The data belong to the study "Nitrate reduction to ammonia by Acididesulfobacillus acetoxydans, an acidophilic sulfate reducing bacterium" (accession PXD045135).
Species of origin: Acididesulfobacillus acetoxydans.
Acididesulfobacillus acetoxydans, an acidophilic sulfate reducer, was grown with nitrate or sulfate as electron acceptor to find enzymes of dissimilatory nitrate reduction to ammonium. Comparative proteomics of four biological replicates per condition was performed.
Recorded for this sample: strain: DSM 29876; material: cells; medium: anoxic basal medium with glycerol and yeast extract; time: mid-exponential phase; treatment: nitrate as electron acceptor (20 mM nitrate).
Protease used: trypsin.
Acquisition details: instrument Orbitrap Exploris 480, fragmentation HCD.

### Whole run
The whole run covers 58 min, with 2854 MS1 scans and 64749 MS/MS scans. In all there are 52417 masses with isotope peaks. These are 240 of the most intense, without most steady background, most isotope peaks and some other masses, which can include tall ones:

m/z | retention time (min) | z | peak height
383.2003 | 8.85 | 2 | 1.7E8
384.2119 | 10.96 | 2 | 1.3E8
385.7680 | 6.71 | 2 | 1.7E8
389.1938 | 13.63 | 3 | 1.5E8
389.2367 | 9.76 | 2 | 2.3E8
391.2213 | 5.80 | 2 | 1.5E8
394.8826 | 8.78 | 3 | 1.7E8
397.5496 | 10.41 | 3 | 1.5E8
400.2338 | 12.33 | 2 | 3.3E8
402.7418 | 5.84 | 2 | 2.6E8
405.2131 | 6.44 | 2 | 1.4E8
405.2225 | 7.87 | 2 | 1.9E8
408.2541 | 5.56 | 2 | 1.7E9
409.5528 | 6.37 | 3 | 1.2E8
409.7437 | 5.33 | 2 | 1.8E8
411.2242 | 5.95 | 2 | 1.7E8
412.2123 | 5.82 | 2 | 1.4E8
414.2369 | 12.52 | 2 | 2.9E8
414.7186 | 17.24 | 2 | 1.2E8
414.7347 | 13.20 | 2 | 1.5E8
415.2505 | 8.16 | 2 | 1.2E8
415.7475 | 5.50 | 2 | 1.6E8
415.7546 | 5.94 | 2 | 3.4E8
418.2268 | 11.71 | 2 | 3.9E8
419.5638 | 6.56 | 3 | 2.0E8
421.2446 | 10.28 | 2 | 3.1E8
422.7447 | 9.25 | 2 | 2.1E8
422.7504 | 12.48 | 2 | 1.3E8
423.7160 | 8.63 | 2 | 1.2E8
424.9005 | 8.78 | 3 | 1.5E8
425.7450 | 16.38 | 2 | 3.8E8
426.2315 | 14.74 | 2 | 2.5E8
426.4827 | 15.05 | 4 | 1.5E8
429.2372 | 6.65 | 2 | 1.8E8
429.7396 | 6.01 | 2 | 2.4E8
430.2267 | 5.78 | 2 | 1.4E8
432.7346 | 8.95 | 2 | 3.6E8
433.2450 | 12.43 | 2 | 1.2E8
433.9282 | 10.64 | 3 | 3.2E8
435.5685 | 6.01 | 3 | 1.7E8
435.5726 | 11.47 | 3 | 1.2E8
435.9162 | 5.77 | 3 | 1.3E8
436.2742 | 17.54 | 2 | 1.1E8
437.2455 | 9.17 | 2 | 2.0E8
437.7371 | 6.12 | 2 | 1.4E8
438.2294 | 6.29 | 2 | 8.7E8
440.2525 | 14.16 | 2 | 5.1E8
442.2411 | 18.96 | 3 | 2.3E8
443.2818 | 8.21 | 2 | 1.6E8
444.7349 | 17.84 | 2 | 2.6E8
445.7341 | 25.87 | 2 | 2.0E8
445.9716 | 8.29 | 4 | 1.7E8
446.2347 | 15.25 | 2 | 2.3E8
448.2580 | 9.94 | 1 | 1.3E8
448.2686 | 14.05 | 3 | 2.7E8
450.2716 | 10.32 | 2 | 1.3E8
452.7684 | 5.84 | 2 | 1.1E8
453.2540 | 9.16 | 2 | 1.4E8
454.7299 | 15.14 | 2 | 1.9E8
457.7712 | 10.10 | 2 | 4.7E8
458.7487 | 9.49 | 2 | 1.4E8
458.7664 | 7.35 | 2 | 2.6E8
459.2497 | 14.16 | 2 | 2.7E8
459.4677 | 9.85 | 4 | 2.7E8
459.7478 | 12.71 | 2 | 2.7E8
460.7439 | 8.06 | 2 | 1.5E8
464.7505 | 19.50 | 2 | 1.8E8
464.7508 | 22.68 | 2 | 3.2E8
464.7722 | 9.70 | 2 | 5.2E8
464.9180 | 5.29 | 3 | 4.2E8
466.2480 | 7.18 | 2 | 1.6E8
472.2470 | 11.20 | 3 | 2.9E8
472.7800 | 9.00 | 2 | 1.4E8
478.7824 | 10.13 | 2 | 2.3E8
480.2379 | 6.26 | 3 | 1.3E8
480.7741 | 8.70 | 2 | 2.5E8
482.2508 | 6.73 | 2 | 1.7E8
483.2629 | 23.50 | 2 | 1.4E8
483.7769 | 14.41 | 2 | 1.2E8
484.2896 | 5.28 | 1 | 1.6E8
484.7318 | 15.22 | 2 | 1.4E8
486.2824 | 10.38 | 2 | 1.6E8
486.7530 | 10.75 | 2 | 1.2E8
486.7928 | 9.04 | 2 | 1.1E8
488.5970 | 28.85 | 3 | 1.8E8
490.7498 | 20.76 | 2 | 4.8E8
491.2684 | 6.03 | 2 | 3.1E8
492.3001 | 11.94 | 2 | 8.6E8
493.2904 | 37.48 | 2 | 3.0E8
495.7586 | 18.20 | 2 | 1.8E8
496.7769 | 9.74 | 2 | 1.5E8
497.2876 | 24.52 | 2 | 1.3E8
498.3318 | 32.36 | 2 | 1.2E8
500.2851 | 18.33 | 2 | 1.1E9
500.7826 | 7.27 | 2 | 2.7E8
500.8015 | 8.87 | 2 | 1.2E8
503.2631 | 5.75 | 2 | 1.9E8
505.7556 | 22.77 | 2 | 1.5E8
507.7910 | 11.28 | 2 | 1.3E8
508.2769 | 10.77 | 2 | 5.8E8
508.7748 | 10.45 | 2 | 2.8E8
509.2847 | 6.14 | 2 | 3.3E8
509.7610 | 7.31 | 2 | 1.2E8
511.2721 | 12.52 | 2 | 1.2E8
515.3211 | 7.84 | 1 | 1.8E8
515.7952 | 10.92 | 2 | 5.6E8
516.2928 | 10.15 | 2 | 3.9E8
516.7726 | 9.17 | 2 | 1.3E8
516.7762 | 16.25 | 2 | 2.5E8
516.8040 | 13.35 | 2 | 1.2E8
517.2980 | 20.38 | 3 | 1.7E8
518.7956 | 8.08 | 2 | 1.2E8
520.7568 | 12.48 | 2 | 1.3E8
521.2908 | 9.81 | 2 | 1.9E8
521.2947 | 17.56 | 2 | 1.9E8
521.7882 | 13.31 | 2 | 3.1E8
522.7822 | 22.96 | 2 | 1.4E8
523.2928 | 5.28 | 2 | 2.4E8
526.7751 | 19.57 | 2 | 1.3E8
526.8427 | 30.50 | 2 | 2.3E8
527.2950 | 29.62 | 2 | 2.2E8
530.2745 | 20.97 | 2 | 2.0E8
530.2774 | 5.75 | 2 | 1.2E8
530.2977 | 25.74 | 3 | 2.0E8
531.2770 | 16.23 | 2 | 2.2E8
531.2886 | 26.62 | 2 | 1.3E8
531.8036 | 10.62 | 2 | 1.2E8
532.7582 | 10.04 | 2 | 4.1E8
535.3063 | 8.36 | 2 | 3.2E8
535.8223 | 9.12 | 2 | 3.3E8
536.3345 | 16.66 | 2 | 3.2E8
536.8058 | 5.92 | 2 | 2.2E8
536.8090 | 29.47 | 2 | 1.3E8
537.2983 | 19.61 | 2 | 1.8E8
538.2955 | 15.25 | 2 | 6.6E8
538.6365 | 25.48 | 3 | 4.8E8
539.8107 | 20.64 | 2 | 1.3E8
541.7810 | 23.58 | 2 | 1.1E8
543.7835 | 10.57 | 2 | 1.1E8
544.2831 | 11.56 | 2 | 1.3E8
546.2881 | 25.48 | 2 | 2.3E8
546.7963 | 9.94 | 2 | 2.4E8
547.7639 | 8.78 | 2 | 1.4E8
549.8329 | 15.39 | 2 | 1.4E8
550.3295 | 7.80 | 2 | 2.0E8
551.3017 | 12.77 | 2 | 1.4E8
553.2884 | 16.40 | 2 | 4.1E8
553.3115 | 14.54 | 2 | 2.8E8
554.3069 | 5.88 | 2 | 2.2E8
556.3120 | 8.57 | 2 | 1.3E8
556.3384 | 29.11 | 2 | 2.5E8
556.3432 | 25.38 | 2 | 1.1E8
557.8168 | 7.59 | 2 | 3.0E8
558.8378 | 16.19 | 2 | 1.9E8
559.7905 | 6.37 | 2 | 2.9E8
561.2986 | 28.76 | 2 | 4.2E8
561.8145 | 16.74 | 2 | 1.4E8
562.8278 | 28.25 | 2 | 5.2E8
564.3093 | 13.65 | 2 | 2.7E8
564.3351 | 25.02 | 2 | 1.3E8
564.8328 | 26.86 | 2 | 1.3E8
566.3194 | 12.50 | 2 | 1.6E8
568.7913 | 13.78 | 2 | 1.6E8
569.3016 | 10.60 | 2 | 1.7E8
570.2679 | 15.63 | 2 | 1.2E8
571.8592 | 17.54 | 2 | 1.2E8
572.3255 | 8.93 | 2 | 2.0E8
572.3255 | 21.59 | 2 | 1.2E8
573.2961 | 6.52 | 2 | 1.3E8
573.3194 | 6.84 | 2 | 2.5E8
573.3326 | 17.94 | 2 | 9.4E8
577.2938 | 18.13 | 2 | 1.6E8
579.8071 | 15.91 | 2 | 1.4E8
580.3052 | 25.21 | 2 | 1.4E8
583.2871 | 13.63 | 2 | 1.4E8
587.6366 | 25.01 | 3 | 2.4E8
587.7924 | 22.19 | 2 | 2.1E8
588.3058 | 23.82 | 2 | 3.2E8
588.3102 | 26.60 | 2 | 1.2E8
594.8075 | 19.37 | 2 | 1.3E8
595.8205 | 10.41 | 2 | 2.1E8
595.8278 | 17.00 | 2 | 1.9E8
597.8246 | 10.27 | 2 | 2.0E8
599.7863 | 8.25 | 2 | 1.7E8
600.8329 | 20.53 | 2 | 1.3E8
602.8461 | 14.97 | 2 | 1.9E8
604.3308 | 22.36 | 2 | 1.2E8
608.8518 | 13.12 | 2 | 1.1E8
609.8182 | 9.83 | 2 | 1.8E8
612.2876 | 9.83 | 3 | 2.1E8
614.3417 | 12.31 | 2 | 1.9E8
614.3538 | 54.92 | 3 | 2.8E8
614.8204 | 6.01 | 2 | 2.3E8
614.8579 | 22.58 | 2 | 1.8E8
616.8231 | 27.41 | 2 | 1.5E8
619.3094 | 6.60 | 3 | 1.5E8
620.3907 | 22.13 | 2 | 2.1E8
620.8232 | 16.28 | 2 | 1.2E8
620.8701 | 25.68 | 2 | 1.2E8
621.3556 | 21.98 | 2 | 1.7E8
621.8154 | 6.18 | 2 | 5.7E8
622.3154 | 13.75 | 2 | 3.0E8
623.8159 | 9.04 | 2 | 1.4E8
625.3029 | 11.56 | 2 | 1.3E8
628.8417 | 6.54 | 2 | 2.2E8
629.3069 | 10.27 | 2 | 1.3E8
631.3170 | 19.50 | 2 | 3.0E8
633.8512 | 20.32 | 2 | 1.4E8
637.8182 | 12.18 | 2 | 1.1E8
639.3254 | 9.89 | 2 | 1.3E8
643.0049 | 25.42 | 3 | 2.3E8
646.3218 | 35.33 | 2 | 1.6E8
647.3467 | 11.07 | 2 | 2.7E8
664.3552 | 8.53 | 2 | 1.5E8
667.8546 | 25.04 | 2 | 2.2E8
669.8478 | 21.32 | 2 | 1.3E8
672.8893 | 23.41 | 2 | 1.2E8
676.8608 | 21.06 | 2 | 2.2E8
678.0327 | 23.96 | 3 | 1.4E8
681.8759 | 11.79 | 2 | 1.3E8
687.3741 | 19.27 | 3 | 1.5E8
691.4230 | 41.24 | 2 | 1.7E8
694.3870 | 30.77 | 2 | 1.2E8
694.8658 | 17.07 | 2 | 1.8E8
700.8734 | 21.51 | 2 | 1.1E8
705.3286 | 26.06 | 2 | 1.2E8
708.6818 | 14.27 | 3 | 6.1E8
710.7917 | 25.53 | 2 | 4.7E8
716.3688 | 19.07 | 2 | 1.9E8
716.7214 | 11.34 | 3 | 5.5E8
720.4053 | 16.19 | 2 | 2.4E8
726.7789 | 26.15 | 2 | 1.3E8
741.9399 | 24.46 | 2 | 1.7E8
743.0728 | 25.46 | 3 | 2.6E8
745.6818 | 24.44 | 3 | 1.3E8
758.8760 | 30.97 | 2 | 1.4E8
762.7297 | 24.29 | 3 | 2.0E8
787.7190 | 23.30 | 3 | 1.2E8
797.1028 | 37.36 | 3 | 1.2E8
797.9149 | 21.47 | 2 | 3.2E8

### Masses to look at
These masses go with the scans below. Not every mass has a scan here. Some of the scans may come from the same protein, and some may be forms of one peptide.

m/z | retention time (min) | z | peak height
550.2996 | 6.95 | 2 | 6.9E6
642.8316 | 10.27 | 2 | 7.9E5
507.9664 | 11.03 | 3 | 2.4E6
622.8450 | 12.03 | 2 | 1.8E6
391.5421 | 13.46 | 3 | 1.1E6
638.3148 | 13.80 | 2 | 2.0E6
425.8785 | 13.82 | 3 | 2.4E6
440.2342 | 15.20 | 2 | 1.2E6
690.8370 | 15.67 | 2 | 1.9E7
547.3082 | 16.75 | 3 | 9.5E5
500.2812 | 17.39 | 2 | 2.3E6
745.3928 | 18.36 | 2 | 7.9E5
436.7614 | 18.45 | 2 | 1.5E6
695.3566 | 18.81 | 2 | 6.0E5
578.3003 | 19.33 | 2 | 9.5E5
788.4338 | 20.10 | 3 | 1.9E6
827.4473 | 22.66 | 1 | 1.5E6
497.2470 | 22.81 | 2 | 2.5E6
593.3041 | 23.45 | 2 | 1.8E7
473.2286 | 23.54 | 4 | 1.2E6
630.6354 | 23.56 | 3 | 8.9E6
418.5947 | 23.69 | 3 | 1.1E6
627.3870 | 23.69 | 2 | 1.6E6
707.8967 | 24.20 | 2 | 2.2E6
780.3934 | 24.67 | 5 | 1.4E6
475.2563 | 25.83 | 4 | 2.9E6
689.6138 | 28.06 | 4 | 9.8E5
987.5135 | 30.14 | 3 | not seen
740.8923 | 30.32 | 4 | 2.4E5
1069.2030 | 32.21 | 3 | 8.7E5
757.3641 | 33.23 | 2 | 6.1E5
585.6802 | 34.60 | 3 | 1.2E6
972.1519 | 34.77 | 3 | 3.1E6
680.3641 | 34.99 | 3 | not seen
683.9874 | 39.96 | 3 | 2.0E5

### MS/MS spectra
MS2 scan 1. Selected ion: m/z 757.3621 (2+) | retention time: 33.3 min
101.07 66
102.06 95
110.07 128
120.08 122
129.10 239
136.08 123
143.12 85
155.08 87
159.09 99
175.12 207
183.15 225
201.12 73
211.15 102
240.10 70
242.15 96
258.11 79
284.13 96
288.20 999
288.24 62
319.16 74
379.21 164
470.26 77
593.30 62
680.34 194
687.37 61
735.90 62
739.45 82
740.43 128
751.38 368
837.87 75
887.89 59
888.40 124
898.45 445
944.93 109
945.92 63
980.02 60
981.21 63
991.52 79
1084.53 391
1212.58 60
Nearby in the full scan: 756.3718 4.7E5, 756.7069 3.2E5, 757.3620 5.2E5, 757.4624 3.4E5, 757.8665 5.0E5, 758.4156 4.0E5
Ranking:
1. ATEQWFASVDGFR (confident, 99%)
Ion assignments:
immonium Q	101.07
immonium E	102.06
immonium F	120.08
b(2)-18	155.08
immonium W	159.09
y(1)	175.12
b(3)-18	284.13
y(3)	379.21
y(5)	593.30
y(6)	680.34
y(7)	751.38
y(8)	898.45
y(9)	1084.53
y(10)	1212.58

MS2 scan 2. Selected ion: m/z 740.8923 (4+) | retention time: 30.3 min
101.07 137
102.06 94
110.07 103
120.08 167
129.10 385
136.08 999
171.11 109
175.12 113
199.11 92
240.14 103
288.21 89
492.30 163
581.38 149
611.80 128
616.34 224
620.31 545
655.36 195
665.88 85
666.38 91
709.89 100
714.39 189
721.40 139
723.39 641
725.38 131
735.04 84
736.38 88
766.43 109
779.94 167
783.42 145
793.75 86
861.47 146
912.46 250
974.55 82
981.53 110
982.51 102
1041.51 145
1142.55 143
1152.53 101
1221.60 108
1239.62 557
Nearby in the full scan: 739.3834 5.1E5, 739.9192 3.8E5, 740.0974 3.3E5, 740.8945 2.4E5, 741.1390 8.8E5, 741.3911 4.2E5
Ranking:
1. EKLVNHPLTAQVDLYPTEEQYGFLR (confident, 98%)
Ion assignments:
immonium Q	101.07
a(1)	102.06
immonium H	110.07
immonium F	120.08
immonium Y	136.08
int(PT-28)	171.11
y(1)	175.12
int(PT)	199.11
b(2)-18	240.14
y(2)	288.21
y(4)	492.30
y(10)-17^2+	611.80
b(11)^2+	616.34
y(10)^2+	620.31
y(5)	655.36
b(12)^2+	665.88
b(12)^2+ M+1	666.38
b(13)-18^2+	714.39
b(6)	721.40
b(13)^2+	723.39
precursor-18^4+	736.38
b(14)^2+	779.94
y(6)	783.42
b(15)^2+	861.47
y(7)	912.46
y(8)	1041.51
y(9)	1142.55
y(10)-18	1221.60
y(10)	1239.62

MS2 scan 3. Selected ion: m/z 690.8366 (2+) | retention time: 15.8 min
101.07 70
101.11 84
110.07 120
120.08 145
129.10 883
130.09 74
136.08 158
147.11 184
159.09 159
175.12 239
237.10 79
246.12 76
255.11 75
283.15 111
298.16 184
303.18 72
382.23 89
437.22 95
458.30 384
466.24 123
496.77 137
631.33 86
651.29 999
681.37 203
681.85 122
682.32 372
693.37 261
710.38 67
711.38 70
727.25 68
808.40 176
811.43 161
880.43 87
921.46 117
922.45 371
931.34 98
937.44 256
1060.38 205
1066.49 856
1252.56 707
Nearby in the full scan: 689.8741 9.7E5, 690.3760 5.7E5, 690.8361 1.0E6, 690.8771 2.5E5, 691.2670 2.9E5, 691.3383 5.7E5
Ranking:
1. KWEEDNLYQR (confident, 99%)
Ion assignments:
immonium Q	101.07
a(1)	101.11
immonium Y	136.08
immonium W	159.09
y(1)	175.12
b(2)-17	298.16
y(2)	303.18
y(3)	466.24
precursor-17^2+	682.32
y(5)	693.37
y(6)	808.40
y(7)	937.44
y(8)	1066.49
y(9)	1252.56

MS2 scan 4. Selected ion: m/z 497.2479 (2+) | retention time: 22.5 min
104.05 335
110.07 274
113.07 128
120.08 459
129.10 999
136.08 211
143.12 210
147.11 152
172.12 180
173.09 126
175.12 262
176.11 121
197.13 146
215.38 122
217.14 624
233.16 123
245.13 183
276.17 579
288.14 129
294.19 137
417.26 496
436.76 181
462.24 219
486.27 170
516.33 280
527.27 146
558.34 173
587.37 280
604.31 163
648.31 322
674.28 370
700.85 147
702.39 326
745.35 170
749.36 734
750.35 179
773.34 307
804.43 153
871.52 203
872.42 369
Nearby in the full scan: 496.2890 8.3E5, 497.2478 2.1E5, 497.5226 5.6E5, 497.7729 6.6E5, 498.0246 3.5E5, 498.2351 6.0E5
Ranking:
1. MLTWADTR (confident, 99%)
Ion assignments:
immonium M	104.05
y(1)	175.12
a(2)	217.14
b(2)	245.13
y(2)	276.17
y(4)	462.24
y(5)	648.31
y(6)	749.36
Looks chimeric with: SDDREAVVKATLDAVNRK, charge 4, m/z 497.52; its peaks: y(1) 147.11, y(3) 417.26, y(4) 516.33, y(5) 587.37, b(6) 674.28, b(8) 872.42

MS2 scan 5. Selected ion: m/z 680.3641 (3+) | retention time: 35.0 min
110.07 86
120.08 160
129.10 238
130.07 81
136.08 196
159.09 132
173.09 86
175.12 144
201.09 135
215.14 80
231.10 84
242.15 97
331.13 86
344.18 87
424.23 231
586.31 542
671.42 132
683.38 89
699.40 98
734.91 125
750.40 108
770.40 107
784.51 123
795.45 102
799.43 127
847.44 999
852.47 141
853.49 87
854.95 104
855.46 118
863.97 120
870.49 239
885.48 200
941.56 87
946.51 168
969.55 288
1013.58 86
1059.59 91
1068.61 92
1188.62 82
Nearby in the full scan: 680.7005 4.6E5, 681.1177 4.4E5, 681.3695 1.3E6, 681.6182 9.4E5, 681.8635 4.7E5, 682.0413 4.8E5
Ranking:
1. EALQEIDQVKWIPAWGR (confident, 99%)
Ion assignments:
immonium W	159.09
a(2)	173.09
y(1)	175.12
b(2)	201.09
b(4)-18	424.23
y(5)	586.31
y(6)	699.40
y(12)^2+	734.91
y(13)^2+	799.43
y(14)-17^2+	854.95
y(7)	885.48
y(16)-18^2+	946.51
y(8)	1013.58
Looks chimeric with: EIARPFVGVVNSYTELVPGHMHLR, charge 4, m/z 681.12; its peaks: y(7) 847.44, b(8) 870.49, b(9) 969.55, y(9) 1059.59

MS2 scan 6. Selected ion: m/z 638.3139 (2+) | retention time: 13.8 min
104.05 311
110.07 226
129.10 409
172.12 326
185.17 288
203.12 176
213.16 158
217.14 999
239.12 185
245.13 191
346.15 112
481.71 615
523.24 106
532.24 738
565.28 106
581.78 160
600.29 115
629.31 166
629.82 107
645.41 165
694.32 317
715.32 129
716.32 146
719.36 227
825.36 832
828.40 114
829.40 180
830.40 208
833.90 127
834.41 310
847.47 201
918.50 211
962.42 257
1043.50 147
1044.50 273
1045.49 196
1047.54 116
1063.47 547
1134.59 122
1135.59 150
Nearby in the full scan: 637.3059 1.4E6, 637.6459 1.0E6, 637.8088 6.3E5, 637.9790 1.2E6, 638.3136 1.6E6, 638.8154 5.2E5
Ranking:
1. IVTHMEEFNR (confident, 99%)
Ion assignments:
immonium M	104.05
immonium H	110.07
a(2)	185.17
b(2)	213.16
int(TH)	239.12
y(7)^2+	481.71
y(8)-18^2+	523.24
y(8)^2+	532.24
y(4)	565.28
y(9)^2+	581.78
precursor-18^2+	629.31
y(5)	694.32
y(6)	825.36
y(7)	962.42
y(8)	1063.47

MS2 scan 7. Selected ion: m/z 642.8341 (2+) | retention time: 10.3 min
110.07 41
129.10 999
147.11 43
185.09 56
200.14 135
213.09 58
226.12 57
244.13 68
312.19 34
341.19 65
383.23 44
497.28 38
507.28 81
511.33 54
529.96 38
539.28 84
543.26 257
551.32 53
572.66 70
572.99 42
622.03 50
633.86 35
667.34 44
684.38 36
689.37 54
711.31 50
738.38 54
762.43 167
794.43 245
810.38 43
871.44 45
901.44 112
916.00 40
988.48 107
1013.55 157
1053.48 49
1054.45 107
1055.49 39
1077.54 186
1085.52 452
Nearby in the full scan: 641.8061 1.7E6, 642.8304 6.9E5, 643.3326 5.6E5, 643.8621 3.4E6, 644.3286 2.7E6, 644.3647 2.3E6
Ranking:
1. AKPSYAYEVEK (confident, 99%)
Ion assignments:
y(1)-18	129.10
y(1)	147.11
b(2)	200.14
y(9)^2+	543.26
y(5)	667.34
int(PSYAYE)	711.31
y(6)	738.38
y(7)	901.44
y(8)	988.48
y(9)	1085.52

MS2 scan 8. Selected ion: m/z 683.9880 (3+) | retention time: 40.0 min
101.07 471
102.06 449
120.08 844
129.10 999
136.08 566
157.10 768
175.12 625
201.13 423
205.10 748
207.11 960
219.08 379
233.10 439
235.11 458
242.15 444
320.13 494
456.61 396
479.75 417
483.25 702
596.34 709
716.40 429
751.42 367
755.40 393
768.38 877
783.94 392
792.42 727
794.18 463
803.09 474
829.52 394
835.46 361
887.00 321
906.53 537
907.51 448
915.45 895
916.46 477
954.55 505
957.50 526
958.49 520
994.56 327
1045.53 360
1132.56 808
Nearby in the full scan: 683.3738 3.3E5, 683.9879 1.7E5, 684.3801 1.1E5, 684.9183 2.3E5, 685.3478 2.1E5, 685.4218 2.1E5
Ranking:
1. TMSPEEFAEIFGDLGGHGR (fairly confident, 90%)
Ion assignments:
immonium E	102.06
immonium F	120.08
y(1)	175.12
a(2)	205.10
b(2)	233.10
b(3)	320.13
y(5)	483.25
y(6)	596.34
y(8)	768.38
y(9)	915.45

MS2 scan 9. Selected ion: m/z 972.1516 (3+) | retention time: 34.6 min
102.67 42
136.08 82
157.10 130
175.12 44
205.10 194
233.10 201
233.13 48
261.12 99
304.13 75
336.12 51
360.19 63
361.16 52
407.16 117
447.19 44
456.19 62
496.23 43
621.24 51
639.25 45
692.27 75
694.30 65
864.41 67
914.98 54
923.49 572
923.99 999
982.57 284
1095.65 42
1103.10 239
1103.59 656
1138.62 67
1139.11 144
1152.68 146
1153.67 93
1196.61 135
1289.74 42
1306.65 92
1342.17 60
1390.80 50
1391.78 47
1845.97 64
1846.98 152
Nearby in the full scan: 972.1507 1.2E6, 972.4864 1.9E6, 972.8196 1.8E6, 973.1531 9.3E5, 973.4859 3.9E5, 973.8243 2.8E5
Ranking:
1. TMAGYDAPYVPGWDTHGLPIEQQVIR (fairly confident, 90%)
Ion assignments:
immonium Y	136.08
y(1)	175.12
a(2)	205.10
b(2)	233.10
b(3)	304.13
int(GYD)	336.12
int(PYV)	360.19
b(4)	361.16
int(AGYD)	407.16
int(YDAP)	447.19
int(PGWD)	456.19
b(6)-18	621.24
b(6)	639.25
b(7)-18	692.27
int(PGWDTH)	694.30
y(16)-17^2+	914.98
y(16)^2+	923.49
y(16)^2+ M+1	923.99
y(8)	982.57
y(9)	1095.65
y(10)	1152.68
y(11)	1289.74
y(12)	1390.80
y(16)	1845.97

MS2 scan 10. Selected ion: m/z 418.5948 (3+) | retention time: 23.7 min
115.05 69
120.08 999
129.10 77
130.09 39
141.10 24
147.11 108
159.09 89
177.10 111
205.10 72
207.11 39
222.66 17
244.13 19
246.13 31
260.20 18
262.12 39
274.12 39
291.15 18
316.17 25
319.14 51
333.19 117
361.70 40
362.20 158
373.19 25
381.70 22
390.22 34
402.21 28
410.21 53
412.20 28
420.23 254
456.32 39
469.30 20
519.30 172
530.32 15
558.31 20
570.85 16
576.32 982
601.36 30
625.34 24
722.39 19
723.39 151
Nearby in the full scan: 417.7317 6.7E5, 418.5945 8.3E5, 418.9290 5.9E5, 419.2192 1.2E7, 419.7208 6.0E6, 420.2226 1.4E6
Ranking:
1. LWQKELPVLK (fairly confident, 90%)
Ion assignments:
y(1)-18	129.10
y(1)-17	130.09
y(1)	147.11
immonium W	159.09
y(2)	260.20
b(3)-18	410.21
y(4)	456.32
y(8)-17^2+	469.30
y(9)^2+	570.85
Looks chimeric with: GGFGVSWK, charge 2, m/z 419.22; its peaks: b(2) 115.05, b(3) 262.12, b(4) 319.14, y(2) 333.19, y(3) 420.23, y(4) 519.30, y(5) 576.32, y(6) 723.39

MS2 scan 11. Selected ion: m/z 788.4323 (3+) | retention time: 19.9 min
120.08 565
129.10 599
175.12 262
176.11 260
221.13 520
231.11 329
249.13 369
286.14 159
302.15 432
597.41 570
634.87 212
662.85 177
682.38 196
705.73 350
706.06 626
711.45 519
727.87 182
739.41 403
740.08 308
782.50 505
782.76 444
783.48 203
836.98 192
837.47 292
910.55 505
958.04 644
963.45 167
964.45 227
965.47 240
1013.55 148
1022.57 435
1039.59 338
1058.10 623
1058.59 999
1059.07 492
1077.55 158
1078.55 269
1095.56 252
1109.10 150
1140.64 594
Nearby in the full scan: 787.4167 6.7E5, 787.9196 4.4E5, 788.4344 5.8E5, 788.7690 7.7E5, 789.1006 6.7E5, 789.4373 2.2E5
Ranking:
1. FTAEGGKYAGLKTEQANPVILR (confident, 99%)
Ion assignments:
immonium F	120.08
y(1)	175.12
a(2)	221.13
b(2)-18	231.11
b(2)	249.13
b(3)-18	302.15
y(5)	597.41
y(11)^2+	634.87
b(13)^2+	662.85
y(20)^3+	705.73
y(20)^3+ M+1	706.06
y(6)	711.45
y(21)^3+	739.41
y(7)	782.50
precursor-17^3+	782.76
y(15)^2+	836.98
y(15)^2+ M+1	837.47
y(8)	910.55
y(18)^2+	958.04
b(10)-18	964.45
y(19)-18^2+	1013.55
y(19)^2+	1022.57
y(9)	1039.59
y(20)^2+	1058.10
b(11)-18	1077.55
b(11)	1095.56
y(10)	1140.64

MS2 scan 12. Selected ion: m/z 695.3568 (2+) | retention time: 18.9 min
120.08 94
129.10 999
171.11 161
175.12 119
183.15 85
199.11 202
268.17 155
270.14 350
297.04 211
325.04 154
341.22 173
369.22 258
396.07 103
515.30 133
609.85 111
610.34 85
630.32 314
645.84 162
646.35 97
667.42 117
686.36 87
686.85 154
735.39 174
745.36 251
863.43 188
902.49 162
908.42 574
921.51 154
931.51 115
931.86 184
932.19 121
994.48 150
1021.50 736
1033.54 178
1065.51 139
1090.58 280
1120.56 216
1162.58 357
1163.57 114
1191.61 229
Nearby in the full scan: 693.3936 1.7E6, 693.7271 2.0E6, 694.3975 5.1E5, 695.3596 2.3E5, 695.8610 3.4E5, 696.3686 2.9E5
Ranking: not identified

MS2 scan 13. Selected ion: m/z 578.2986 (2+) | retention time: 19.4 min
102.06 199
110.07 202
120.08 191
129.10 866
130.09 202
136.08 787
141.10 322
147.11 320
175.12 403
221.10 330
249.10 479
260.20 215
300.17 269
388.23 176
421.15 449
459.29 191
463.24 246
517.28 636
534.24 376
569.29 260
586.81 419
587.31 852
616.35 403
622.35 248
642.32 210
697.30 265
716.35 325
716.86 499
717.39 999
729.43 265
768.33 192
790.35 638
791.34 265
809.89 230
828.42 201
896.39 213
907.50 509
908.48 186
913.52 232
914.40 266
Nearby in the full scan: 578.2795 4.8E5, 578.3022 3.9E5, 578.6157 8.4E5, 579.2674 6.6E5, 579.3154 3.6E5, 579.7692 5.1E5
Ranking:
1. [Gln->pyro-Glu]-QHGDLYAQLK (confident, 99%)
Ion assignments:
immonium H	110.07
y(1)-18	129.10
y(1)-17	130.09
immonium Y	136.08
y(1)	147.11
a(2)	221.10
b(2)	249.10
y(2)	260.20
b(4)	421.15
y(4)	459.29
b(5)	534.24
precursor-18^2+	569.29
y(5)	622.35
b(6)	697.30
b(7)	768.33
b(8)	896.39
y(8)	907.50
Looks chimeric with: KYGYYDPETVENVR, charge 3, m/z 578.28; its peaks: y(1) 175.12, y(4) 517.28, y(5) 616.35, y(6) 717.39, b(6) 790.35

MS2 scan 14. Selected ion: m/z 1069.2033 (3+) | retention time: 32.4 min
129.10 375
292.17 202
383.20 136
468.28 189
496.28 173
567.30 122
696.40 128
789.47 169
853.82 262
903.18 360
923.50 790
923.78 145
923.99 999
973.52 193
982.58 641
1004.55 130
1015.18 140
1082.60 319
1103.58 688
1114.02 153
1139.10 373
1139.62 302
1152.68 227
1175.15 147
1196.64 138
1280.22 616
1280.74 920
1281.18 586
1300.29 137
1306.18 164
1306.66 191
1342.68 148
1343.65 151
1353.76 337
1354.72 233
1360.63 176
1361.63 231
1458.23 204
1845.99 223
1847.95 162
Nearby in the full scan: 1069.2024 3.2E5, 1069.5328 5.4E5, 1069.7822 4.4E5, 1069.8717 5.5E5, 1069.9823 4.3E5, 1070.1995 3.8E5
Against scan 9, this peptide measures about 291.16 Da heavier. Recurring here: scan 9's y(8), y(10), y(16) and y(16)^2+.
Ranking:
1. YKTMAGYDAPYVPGWDTHGLPIEQQVIR (tentative, 60%)
2. another sequence or form (tentative, 40%)
Ion assignments:
b(2)	292.17
y(16)^2+	923.50
y(8)	982.58
y(10)	1152.68
y(23)^2+	1306.18
b(12)	1360.63
b(12) M+1	1361.63
y(16)	1845.99

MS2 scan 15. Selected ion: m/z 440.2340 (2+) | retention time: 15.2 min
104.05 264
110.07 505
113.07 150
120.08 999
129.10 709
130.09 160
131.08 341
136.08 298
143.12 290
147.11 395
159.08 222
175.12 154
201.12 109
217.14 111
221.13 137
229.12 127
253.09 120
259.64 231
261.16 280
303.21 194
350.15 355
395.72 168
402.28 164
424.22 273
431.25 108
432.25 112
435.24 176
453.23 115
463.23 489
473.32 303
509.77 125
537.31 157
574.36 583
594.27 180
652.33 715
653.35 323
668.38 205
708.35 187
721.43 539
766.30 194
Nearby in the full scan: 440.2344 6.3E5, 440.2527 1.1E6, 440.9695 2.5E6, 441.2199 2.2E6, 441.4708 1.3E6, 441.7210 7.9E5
Ranking:
1. GGIDLYNK (confident, 99%)
Ion assignments:
y(1)-18	129.10
y(1)-17	130.09
immonium Y	136.08
y(1)	147.11
y(2)	261.16
y(3)	424.22
y(4)	537.31
y(5)	652.33
Looks chimeric with: GTFTAVGVK, charge 2, m/z 440.25; its peaks: b(2) 159.08, y(3) 303.21, y(5) 473.32, y(6) 574.36, y(7) 721.43

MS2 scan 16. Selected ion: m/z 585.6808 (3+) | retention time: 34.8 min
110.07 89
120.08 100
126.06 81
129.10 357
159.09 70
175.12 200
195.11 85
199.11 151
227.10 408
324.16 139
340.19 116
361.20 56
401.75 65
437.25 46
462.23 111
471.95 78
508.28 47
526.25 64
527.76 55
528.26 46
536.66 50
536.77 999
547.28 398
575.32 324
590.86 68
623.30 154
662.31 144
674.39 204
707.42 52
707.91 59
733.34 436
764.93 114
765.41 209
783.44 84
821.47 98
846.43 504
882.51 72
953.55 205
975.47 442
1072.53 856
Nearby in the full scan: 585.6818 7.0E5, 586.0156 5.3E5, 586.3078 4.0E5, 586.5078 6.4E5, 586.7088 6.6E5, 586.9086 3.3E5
Ranking:
1. ILDLRGDVAKVLESAR (confident, 99%)
Ion assignments:
y(1)	175.12
y(7)^2+	401.75
y(4)	462.23
y(13)^3+	471.95
y(5)	575.32
b(11)^2+	590.86
y(6)	674.39
y(13)^2+	707.42
y(13)^2+ M+1	707.91
y(14)^2+	764.93
b(7)	783.44
y(15)^2+	821.47
b(8)	882.51
b(9)	953.55

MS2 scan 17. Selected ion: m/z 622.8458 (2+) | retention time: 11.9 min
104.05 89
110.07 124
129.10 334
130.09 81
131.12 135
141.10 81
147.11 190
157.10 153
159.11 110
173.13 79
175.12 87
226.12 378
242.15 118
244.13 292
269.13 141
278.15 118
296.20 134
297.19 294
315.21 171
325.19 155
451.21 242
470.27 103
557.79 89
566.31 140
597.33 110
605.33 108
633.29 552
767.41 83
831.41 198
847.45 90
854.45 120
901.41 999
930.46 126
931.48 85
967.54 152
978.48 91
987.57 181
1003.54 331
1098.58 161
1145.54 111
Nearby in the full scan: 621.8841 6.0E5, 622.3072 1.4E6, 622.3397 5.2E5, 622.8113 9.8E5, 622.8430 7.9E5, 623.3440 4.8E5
Ranking:
1. LQGVGRENLMK (confident, 99%)
Ion assignments:
immonium M	104.05
y(1)-18	129.10
y(1)-17	130.09
y(1)	147.11
b(2)	242.15
y(2)	278.15
y(10)-17^2+	557.79
y(10)^2+	566.31
y(7)	847.45
b(8)	854.45
b(9)	967.54
y(9)	1003.54
b(10)	1098.58

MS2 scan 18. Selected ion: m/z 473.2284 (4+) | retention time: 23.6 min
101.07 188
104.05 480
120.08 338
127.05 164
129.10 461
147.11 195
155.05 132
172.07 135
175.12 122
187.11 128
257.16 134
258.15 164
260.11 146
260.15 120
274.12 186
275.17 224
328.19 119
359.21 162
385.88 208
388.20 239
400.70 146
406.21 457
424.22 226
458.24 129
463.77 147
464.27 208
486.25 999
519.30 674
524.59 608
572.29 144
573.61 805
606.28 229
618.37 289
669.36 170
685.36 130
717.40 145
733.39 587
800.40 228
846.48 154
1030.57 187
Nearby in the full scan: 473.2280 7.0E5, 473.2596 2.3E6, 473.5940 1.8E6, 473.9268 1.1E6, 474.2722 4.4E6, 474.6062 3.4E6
Ranking:
1. GNFDWDRWQARPGER (confident, 99%)
Ion assignments:
immonium Q	101.07
immonium F	120.08
b(2)-17	155.05
b(2)	172.07
y(1)	175.12
y(9)^3+	385.88
y(10)^3+	424.22
y(4)	458.24
y(11)^3+	486.25
y(12)^3+	524.59
y(13)^3+	573.61
Looks chimeric with: MKQPSLDVLMQK, charge 3, m/z 473.26; its peaks: y(1) 147.11, y(2) 275.17, b(3) 388.20, y(3) 406.21, y(4) 519.30, b(5) 572.29, y(5) 618.37, y(6) 733.39, b(7) 800.40, y(7) 846.48, y(9) 1030.57

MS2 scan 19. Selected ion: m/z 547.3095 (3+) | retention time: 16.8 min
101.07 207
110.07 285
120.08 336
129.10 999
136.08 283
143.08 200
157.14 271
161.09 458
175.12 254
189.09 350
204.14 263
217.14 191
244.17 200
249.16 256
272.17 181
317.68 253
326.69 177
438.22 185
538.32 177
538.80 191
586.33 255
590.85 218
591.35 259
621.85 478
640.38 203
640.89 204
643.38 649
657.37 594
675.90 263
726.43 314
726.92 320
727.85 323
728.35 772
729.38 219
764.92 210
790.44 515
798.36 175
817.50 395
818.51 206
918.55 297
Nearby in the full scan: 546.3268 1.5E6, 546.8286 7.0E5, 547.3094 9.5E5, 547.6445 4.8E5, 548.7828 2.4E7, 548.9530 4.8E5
Ranking:
1. TSTAVYVKFPVKDGK (confident, 99%)
Ion assignments:
immonium F	120.08
y(1)-18	129.10
immonium Y	136.08
a(2)	161.09
b(2)	189.09
y(2)	204.14
b(10)-18^2+	538.80
y(10)^2+	590.85
y(10)^2+ M+1	591.35
y(11)^2+	640.38
y(11)^2+ M+1	640.89
y(6)	643.38
y(12)^2+	675.90
y(13)^2+	726.43
y(8)	918.55

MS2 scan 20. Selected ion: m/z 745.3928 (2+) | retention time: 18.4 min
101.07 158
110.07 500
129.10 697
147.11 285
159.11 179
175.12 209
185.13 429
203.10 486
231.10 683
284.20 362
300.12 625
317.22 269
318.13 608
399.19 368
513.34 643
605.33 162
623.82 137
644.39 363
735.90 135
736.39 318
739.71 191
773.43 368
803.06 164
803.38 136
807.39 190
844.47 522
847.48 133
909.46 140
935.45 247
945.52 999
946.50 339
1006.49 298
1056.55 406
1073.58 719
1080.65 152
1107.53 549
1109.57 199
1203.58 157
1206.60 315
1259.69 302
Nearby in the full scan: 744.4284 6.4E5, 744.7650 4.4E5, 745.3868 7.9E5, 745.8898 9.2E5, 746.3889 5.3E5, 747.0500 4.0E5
Ranking:
1. TESVQTAEMPVAVK (fairly confident, 90%)
Ion assignments:
immonium Q	101.07
y(1)-18	129.10
y(1)	147.11
a(2)	203.10
b(2)	231.10
b(3)-18	300.12
y(3)	317.22
b(3)	318.13
b(4)-18	399.19
y(5)	513.34
y(6)	644.39
precursor-18^2+	736.39
y(7)	773.43
y(8)	844.47
y(9)	945.52
y(10)-17	1056.55
y(10)	1073.58
y(12)	1259.69
Looks chimeric with: ALVVTAQSDETISR, charge 2, m/z 745.40; its peaks: y(1) 175.12, b(2) 185.13, b(3) 284.20, y(5) 605.33, y(7) 807.39, y(8) 935.45, y(9) 1006.49, y(11) 1206.60

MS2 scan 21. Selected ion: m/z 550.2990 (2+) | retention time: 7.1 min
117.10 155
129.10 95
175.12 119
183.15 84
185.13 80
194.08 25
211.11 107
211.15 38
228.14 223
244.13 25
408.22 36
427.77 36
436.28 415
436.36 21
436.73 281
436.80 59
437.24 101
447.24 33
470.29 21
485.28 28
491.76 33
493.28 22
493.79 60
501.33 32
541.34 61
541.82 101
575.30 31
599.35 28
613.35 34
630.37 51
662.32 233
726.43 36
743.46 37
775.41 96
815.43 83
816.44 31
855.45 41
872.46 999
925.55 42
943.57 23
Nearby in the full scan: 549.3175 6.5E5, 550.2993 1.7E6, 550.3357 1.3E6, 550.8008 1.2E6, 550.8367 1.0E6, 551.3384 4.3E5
Ranking:
1. VQPLSQSGQR (confident, 99%)
Ion assignments:
y(1)	175.12
int(PL-28)	183.15
b(2)-17	211.11
int(PL)	211.15
b(2)	228.14
y(4)	447.24
y(9)-18^2+	491.76
y(5)	575.30
y(6)	662.32
y(7)	775.41
y(8)	872.46

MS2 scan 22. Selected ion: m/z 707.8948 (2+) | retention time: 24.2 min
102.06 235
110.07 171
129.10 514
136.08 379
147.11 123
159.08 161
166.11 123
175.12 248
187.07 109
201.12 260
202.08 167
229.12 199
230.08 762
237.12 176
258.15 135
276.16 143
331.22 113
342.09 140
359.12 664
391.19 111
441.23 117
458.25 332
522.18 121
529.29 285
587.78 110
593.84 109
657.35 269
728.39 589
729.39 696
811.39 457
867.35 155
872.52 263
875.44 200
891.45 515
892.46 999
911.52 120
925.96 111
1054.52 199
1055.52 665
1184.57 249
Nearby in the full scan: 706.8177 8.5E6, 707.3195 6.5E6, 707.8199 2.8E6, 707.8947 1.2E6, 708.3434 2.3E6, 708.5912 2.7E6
Ranking:
1. DLADKGVLVLDEK (fairly confident, 90%)
Ion assignments:
immonium E	102.06
y(1)-18	129.10
y(1)	147.11
a(2)	201.12
b(2)	229.12
y(2)-18	258.15
y(2)	276.16
y(3)	391.19
y(11)^2+	593.84
y(8)	872.52
b(9)	911.52
Looks chimeric with: NDEYYAQAPWR, charge 2, m/z 706.81; its peaks: y(1) 175.12, b(2) 230.08, b(3) 359.12, y(3) 458.25, b(4) 522.18, y(4) 529.29, y(5) 657.35, y(6) 728.39, y(7) 891.45, y(8) 1054.52

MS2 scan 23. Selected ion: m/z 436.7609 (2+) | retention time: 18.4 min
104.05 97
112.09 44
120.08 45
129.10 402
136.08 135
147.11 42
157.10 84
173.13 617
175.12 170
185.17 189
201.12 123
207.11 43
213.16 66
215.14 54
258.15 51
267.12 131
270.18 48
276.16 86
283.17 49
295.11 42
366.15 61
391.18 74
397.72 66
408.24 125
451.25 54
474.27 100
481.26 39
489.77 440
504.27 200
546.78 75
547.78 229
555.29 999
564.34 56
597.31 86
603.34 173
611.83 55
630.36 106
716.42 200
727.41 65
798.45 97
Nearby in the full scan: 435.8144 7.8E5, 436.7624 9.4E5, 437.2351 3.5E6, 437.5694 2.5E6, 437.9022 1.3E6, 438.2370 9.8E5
Relative to scan 22, this peptide measures about 542.27 Da lighter. The peaks in common include scan 22's y(1), y(2) and y(3).
Ranking:
1. GVLVLDEK (confident, 99%)
Ion assignments:
a(2)	129.10
y(1)	147.11
b(2)	157.10
y(2)-18	258.15
b(3)	270.18
y(2)	276.16
y(3)	391.18
y(4)	504.27
y(5)	603.34
y(6)	716.42

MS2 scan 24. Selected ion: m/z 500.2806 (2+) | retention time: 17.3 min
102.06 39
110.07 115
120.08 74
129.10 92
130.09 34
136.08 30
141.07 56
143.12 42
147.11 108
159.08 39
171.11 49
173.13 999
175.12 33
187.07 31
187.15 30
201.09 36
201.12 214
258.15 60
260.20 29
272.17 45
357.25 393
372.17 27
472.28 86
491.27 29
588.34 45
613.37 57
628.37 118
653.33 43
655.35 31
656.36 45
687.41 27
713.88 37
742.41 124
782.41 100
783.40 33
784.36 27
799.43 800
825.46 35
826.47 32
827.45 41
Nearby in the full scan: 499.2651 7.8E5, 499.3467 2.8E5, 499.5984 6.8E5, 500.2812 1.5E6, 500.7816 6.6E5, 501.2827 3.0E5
Ranking:
1. SLGNGVDPLK (confident, 99%)
Ion assignments:
y(1)-18	129.10
y(1)-17	130.09
int(LG-28)	143.12
y(1)	147.11
int(LG)	171.11
a(2)	173.13
b(2)	201.12
b(3)	258.15
y(2)	260.20
y(3)	357.25
y(4)	472.28
precursor-18^2+	491.27
y(6)	628.37
y(7)	742.41
y(8)-17	782.41
y(8)	799.43

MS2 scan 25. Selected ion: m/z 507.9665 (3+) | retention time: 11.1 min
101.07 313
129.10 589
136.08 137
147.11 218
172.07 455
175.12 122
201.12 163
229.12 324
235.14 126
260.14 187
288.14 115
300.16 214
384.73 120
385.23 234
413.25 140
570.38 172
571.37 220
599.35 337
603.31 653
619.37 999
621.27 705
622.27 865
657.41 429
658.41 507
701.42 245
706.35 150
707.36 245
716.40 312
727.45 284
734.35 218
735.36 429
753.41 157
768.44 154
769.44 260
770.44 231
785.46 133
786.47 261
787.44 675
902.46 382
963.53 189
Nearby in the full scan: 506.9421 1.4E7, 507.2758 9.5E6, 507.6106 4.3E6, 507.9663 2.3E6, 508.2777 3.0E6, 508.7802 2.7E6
Ranking:
1. GNLPQREPEILKK (fairly confident, 90%)
Ion assignments:
immonium Q	101.07
y(1)-18	129.10
y(1)	147.11
b(2)	172.07
y(10)^3+	413.25
y(10)^2+	619.37

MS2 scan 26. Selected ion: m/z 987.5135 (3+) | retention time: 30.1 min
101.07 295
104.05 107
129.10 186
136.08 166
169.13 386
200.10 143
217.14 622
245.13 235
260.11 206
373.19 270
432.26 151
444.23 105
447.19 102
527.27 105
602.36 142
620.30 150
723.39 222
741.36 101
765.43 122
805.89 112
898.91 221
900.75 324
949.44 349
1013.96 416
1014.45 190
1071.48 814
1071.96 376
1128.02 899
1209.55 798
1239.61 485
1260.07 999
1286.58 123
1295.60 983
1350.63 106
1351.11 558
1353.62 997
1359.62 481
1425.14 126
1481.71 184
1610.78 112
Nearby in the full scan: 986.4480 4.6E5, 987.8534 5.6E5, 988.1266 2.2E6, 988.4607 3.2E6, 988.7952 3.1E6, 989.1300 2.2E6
The same neutral mass as scan 2, at another charge and at about the same time. Recurring here: that scan's b(13)^2+, y(10) and y(10)^2+.
Ranking:
1. EKLVNHPLTAQVDLYPTEEQYGFLR (tentative, 60%)
2. another sequence or form (tentative, 40%)
Ion assignments:
immonium Q	101.07
immonium Y	136.08
y(10)^2+	620.30
b(13)^2+	723.39
y(10)	1239.61

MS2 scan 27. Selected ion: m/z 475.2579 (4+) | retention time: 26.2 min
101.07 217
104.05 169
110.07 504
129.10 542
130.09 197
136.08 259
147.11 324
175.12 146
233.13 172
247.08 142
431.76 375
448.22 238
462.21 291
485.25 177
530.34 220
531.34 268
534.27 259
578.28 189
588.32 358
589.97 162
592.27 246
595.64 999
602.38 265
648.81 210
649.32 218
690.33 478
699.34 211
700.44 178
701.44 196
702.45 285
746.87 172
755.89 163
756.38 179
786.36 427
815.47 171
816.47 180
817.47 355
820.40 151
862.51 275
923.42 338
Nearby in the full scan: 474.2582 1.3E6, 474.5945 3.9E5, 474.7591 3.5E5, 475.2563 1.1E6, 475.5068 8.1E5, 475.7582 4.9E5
Ranking:
1. LGVRGDWDHPYLTLQK (fairly confident, 90%)
Ion assignments:
immonium Q	101.07
immonium H	110.07
y(1)-18	129.10
y(1)-17	130.09
immonium Y	136.08
y(1)	147.11
y(7)^2+	431.76
y(15)^3+	595.64
y(5)	602.38
b(11)^2+	648.81
b(11)^2+ M+1	649.32
y(11)-18^2+	699.34
b(13)-18^2+	746.87
b(13)^2+	755.89
y(7)	862.51

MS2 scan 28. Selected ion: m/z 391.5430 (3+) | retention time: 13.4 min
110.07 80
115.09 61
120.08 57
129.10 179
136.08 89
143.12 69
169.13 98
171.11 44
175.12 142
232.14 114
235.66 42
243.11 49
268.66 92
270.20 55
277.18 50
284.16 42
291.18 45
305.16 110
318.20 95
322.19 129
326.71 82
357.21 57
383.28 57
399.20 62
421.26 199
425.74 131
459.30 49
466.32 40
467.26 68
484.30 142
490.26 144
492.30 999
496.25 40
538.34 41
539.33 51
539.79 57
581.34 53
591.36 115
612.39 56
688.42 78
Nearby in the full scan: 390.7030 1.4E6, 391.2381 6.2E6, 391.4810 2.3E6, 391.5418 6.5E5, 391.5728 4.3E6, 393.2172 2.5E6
Ranking:
1. QHGDLYAQLK (tentative, 60%)
2. another sequence or form (tentative, 40%)
Ion assignments:
immonium H	110.07
y(1)-18	129.10
immonium Y	136.08
y(7)^3+	284.16
y(7)^2+	425.74
y(4)	459.30

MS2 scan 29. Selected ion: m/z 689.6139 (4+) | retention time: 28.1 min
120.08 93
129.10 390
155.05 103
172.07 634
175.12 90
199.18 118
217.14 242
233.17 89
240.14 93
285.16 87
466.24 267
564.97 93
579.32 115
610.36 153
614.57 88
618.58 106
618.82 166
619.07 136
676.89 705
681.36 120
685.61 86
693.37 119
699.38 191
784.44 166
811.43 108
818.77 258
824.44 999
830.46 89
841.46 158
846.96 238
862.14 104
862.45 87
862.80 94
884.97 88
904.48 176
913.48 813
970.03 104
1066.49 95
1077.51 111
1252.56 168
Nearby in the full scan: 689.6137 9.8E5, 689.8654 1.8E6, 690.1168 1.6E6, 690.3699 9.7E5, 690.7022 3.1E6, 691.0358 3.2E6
Against scan 3, this peptide measures about 1374.77 Da heavier. Recurring here: that scan's y(1), y(3), y(5), y(8) and y(9).
Ranking:
1. GNLPQREPEILKKWEEDNLYQR (fairly confident, 90%)
Ion assignments:
b(2)-17	155.05
b(2)	172.07
y(1)	175.12
b(3)	285.16
y(3)	466.24
y(4)	579.32
y(19)^4+	618.58
y(19)^4+ M+1	618.82
y(19)^4+ M+2	619.07
y(5)	693.37
y(12)^2+	811.43
y(19)^3+	824.44
y(8)	1066.49
y(9)	1252.56

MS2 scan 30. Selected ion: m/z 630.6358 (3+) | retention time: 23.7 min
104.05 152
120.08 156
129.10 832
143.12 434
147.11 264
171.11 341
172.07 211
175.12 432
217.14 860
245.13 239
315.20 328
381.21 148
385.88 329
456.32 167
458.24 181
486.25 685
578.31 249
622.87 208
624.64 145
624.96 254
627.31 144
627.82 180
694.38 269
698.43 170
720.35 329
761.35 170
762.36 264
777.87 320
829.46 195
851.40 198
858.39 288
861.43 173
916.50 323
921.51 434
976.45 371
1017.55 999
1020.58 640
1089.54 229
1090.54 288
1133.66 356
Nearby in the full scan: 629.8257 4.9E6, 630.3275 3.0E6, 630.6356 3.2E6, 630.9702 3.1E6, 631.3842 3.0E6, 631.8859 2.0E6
The same neutral mass as scan 18, at another charge and at about the same time. Recurring here: scan 18's b(2), y(1) and y(4).
Ranking:
1. GNFDWDRWQARPGER (fairly confident, 90%)
Ion assignments:
immonium F	120.08
b(2)	172.07
y(1)	175.12
y(4)	458.24
y(9)^2+	578.31
precursor-18^3+	624.64
precursor-17^3+	624.96
y(10)-17^2+	627.31
y(10)-17^2+ M+1	627.82
y(11)-17^2+	720.35
y(12)-17^2+	777.87
y(13)-17^2+	851.40
b(14)^2+	858.39
Looks chimeric with: KLVNIAIEAYK, charge 2, m/z 631.38; its peaks: y(1) 147.11, y(3) 381.21, y(6) 694.38, y(8) 921.51, y(9) 1020.58, y(10) 1133.66

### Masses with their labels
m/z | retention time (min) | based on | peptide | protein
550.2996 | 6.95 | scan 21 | VQPLSQSGQR | Curved DNA-binding protein (A0A8S0WZ70)
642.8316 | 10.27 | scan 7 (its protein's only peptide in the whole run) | AKPSYAYEVEK | Transcriptional regulator PadR-like family (A0A8S0WZI4) (rests on one peptide)
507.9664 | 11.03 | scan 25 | GNLPQREPEILKK | ileS
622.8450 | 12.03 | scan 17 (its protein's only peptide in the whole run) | LQGVGRENLMK | DNA replication initiation control protein YabA (A0A8S0W1T5) (rests on one peptide)
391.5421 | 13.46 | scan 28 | QHGDLYAQLK (uncertain) | Curved DNA-binding protein (A0A8S0WZ70), if the peptide is right
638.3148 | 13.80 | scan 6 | IVTHMEEFNR | DNA repair protein RadA (A0A8S0WLK2)
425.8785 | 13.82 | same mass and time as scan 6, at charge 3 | IVTHMEEFNR | DNA repair protein RadA (A0A8S0WLK2)
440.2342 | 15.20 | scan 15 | GGIDLYNK | DNA repair protein RadA (A0A8S0WLK2)
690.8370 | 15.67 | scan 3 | KWEEDNLYQR | ileS
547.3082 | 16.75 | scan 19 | TSTAVYVKFPVKDGK | ileS
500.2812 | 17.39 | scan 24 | SLGNGVDPLK | ileS
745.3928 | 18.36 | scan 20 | TESVQTAEMPVAVK | ileS
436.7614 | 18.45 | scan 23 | GVLVLDEK | ileS
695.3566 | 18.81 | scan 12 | unknown | -
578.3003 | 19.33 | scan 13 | [Gln->pyro-Glu]-QHGDLYAQLK | Curved DNA-binding protein (A0A8S0WZ70)
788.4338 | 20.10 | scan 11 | FTAEGGKYAGLKTEQANPVILR | ileS
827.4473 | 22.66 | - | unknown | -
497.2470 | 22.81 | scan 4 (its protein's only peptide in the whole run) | MLTWADTR | Gluconokinase (A0A8S0XZZ4) (rests on one peptide)
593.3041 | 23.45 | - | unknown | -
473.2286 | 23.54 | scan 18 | GNFDWDRWQARPGER | Curved DNA-binding protein (A0A8S0WZ70)
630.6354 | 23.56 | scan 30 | GNFDWDRWQARPGER | Curved DNA-binding protein (A0A8S0WZ70)
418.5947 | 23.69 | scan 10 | LWQKELPVLK | ileS
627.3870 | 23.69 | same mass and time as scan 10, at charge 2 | LWQKELPVLK | ileS
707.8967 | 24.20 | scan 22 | DLADKGVLVLDEK | ileS
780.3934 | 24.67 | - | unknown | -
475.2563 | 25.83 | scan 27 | LGVRGDWDHPYLTLQK | ileS
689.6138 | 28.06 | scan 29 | GNLPQREPEILKKWEEDNLYQR | ileS
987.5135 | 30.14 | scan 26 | EKLVNHPLTAQVDLYPTEEQYGFLR (uncertain) | ileS, if the peptide is right
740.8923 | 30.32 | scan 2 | EKLVNHPLTAQVDLYPTEEQYGFLR | ileS
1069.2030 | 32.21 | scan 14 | YKTMAGYDAPYVPGWDTHGLPIEQQVIR (uncertain) | ileS, if the peptide is right
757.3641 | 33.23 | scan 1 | ATEQWFASVDGFR | ileS
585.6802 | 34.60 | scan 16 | ILDLRGDVAKVLESAR | ileS
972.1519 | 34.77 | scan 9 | TMAGYDAPYVPGWDTHGLPIEQQVIR | ileS
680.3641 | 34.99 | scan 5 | EALQEIDQVKWIPAWGR | ileS
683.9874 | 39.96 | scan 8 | TMSPEEFAEIFGDLGGHGR | Curved DNA-binding protein (A0A8S0WZ70)

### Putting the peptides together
- Scans 1, 2, 3, 5, 9, 10, 11, 16, 19, 20, 22, 23, 24, 25, 27 and 29: 16 peptides of Isoleucine--tRNA ligase (ileS, A0A8S0W560). These scans cover residues 18-39, 82-107, 143-158, 205-219, 276-285, 354-388, 407-419, 421-437, 598-607, 776-789, 803-818 and 820-844 of its 924 residues. Scans 14 and 26 may belong here too.
- Scans 6 and 15: 2 peptides of DNA repair protein RadA (DEACI_0693, A0A8S0WLK2). These scans cover residues 187-196 and 466-473 of its 578 residues.
- Scans 8, 13, 18, 21 and 30: 4 peptides of Curved DNA-binding protein (DEACI_2490, A0A8S0WZ70). These scans cover residues 83-97, 102-120, 271-280 and 296-305 of its 327 residues. Scan 28 may belong here too.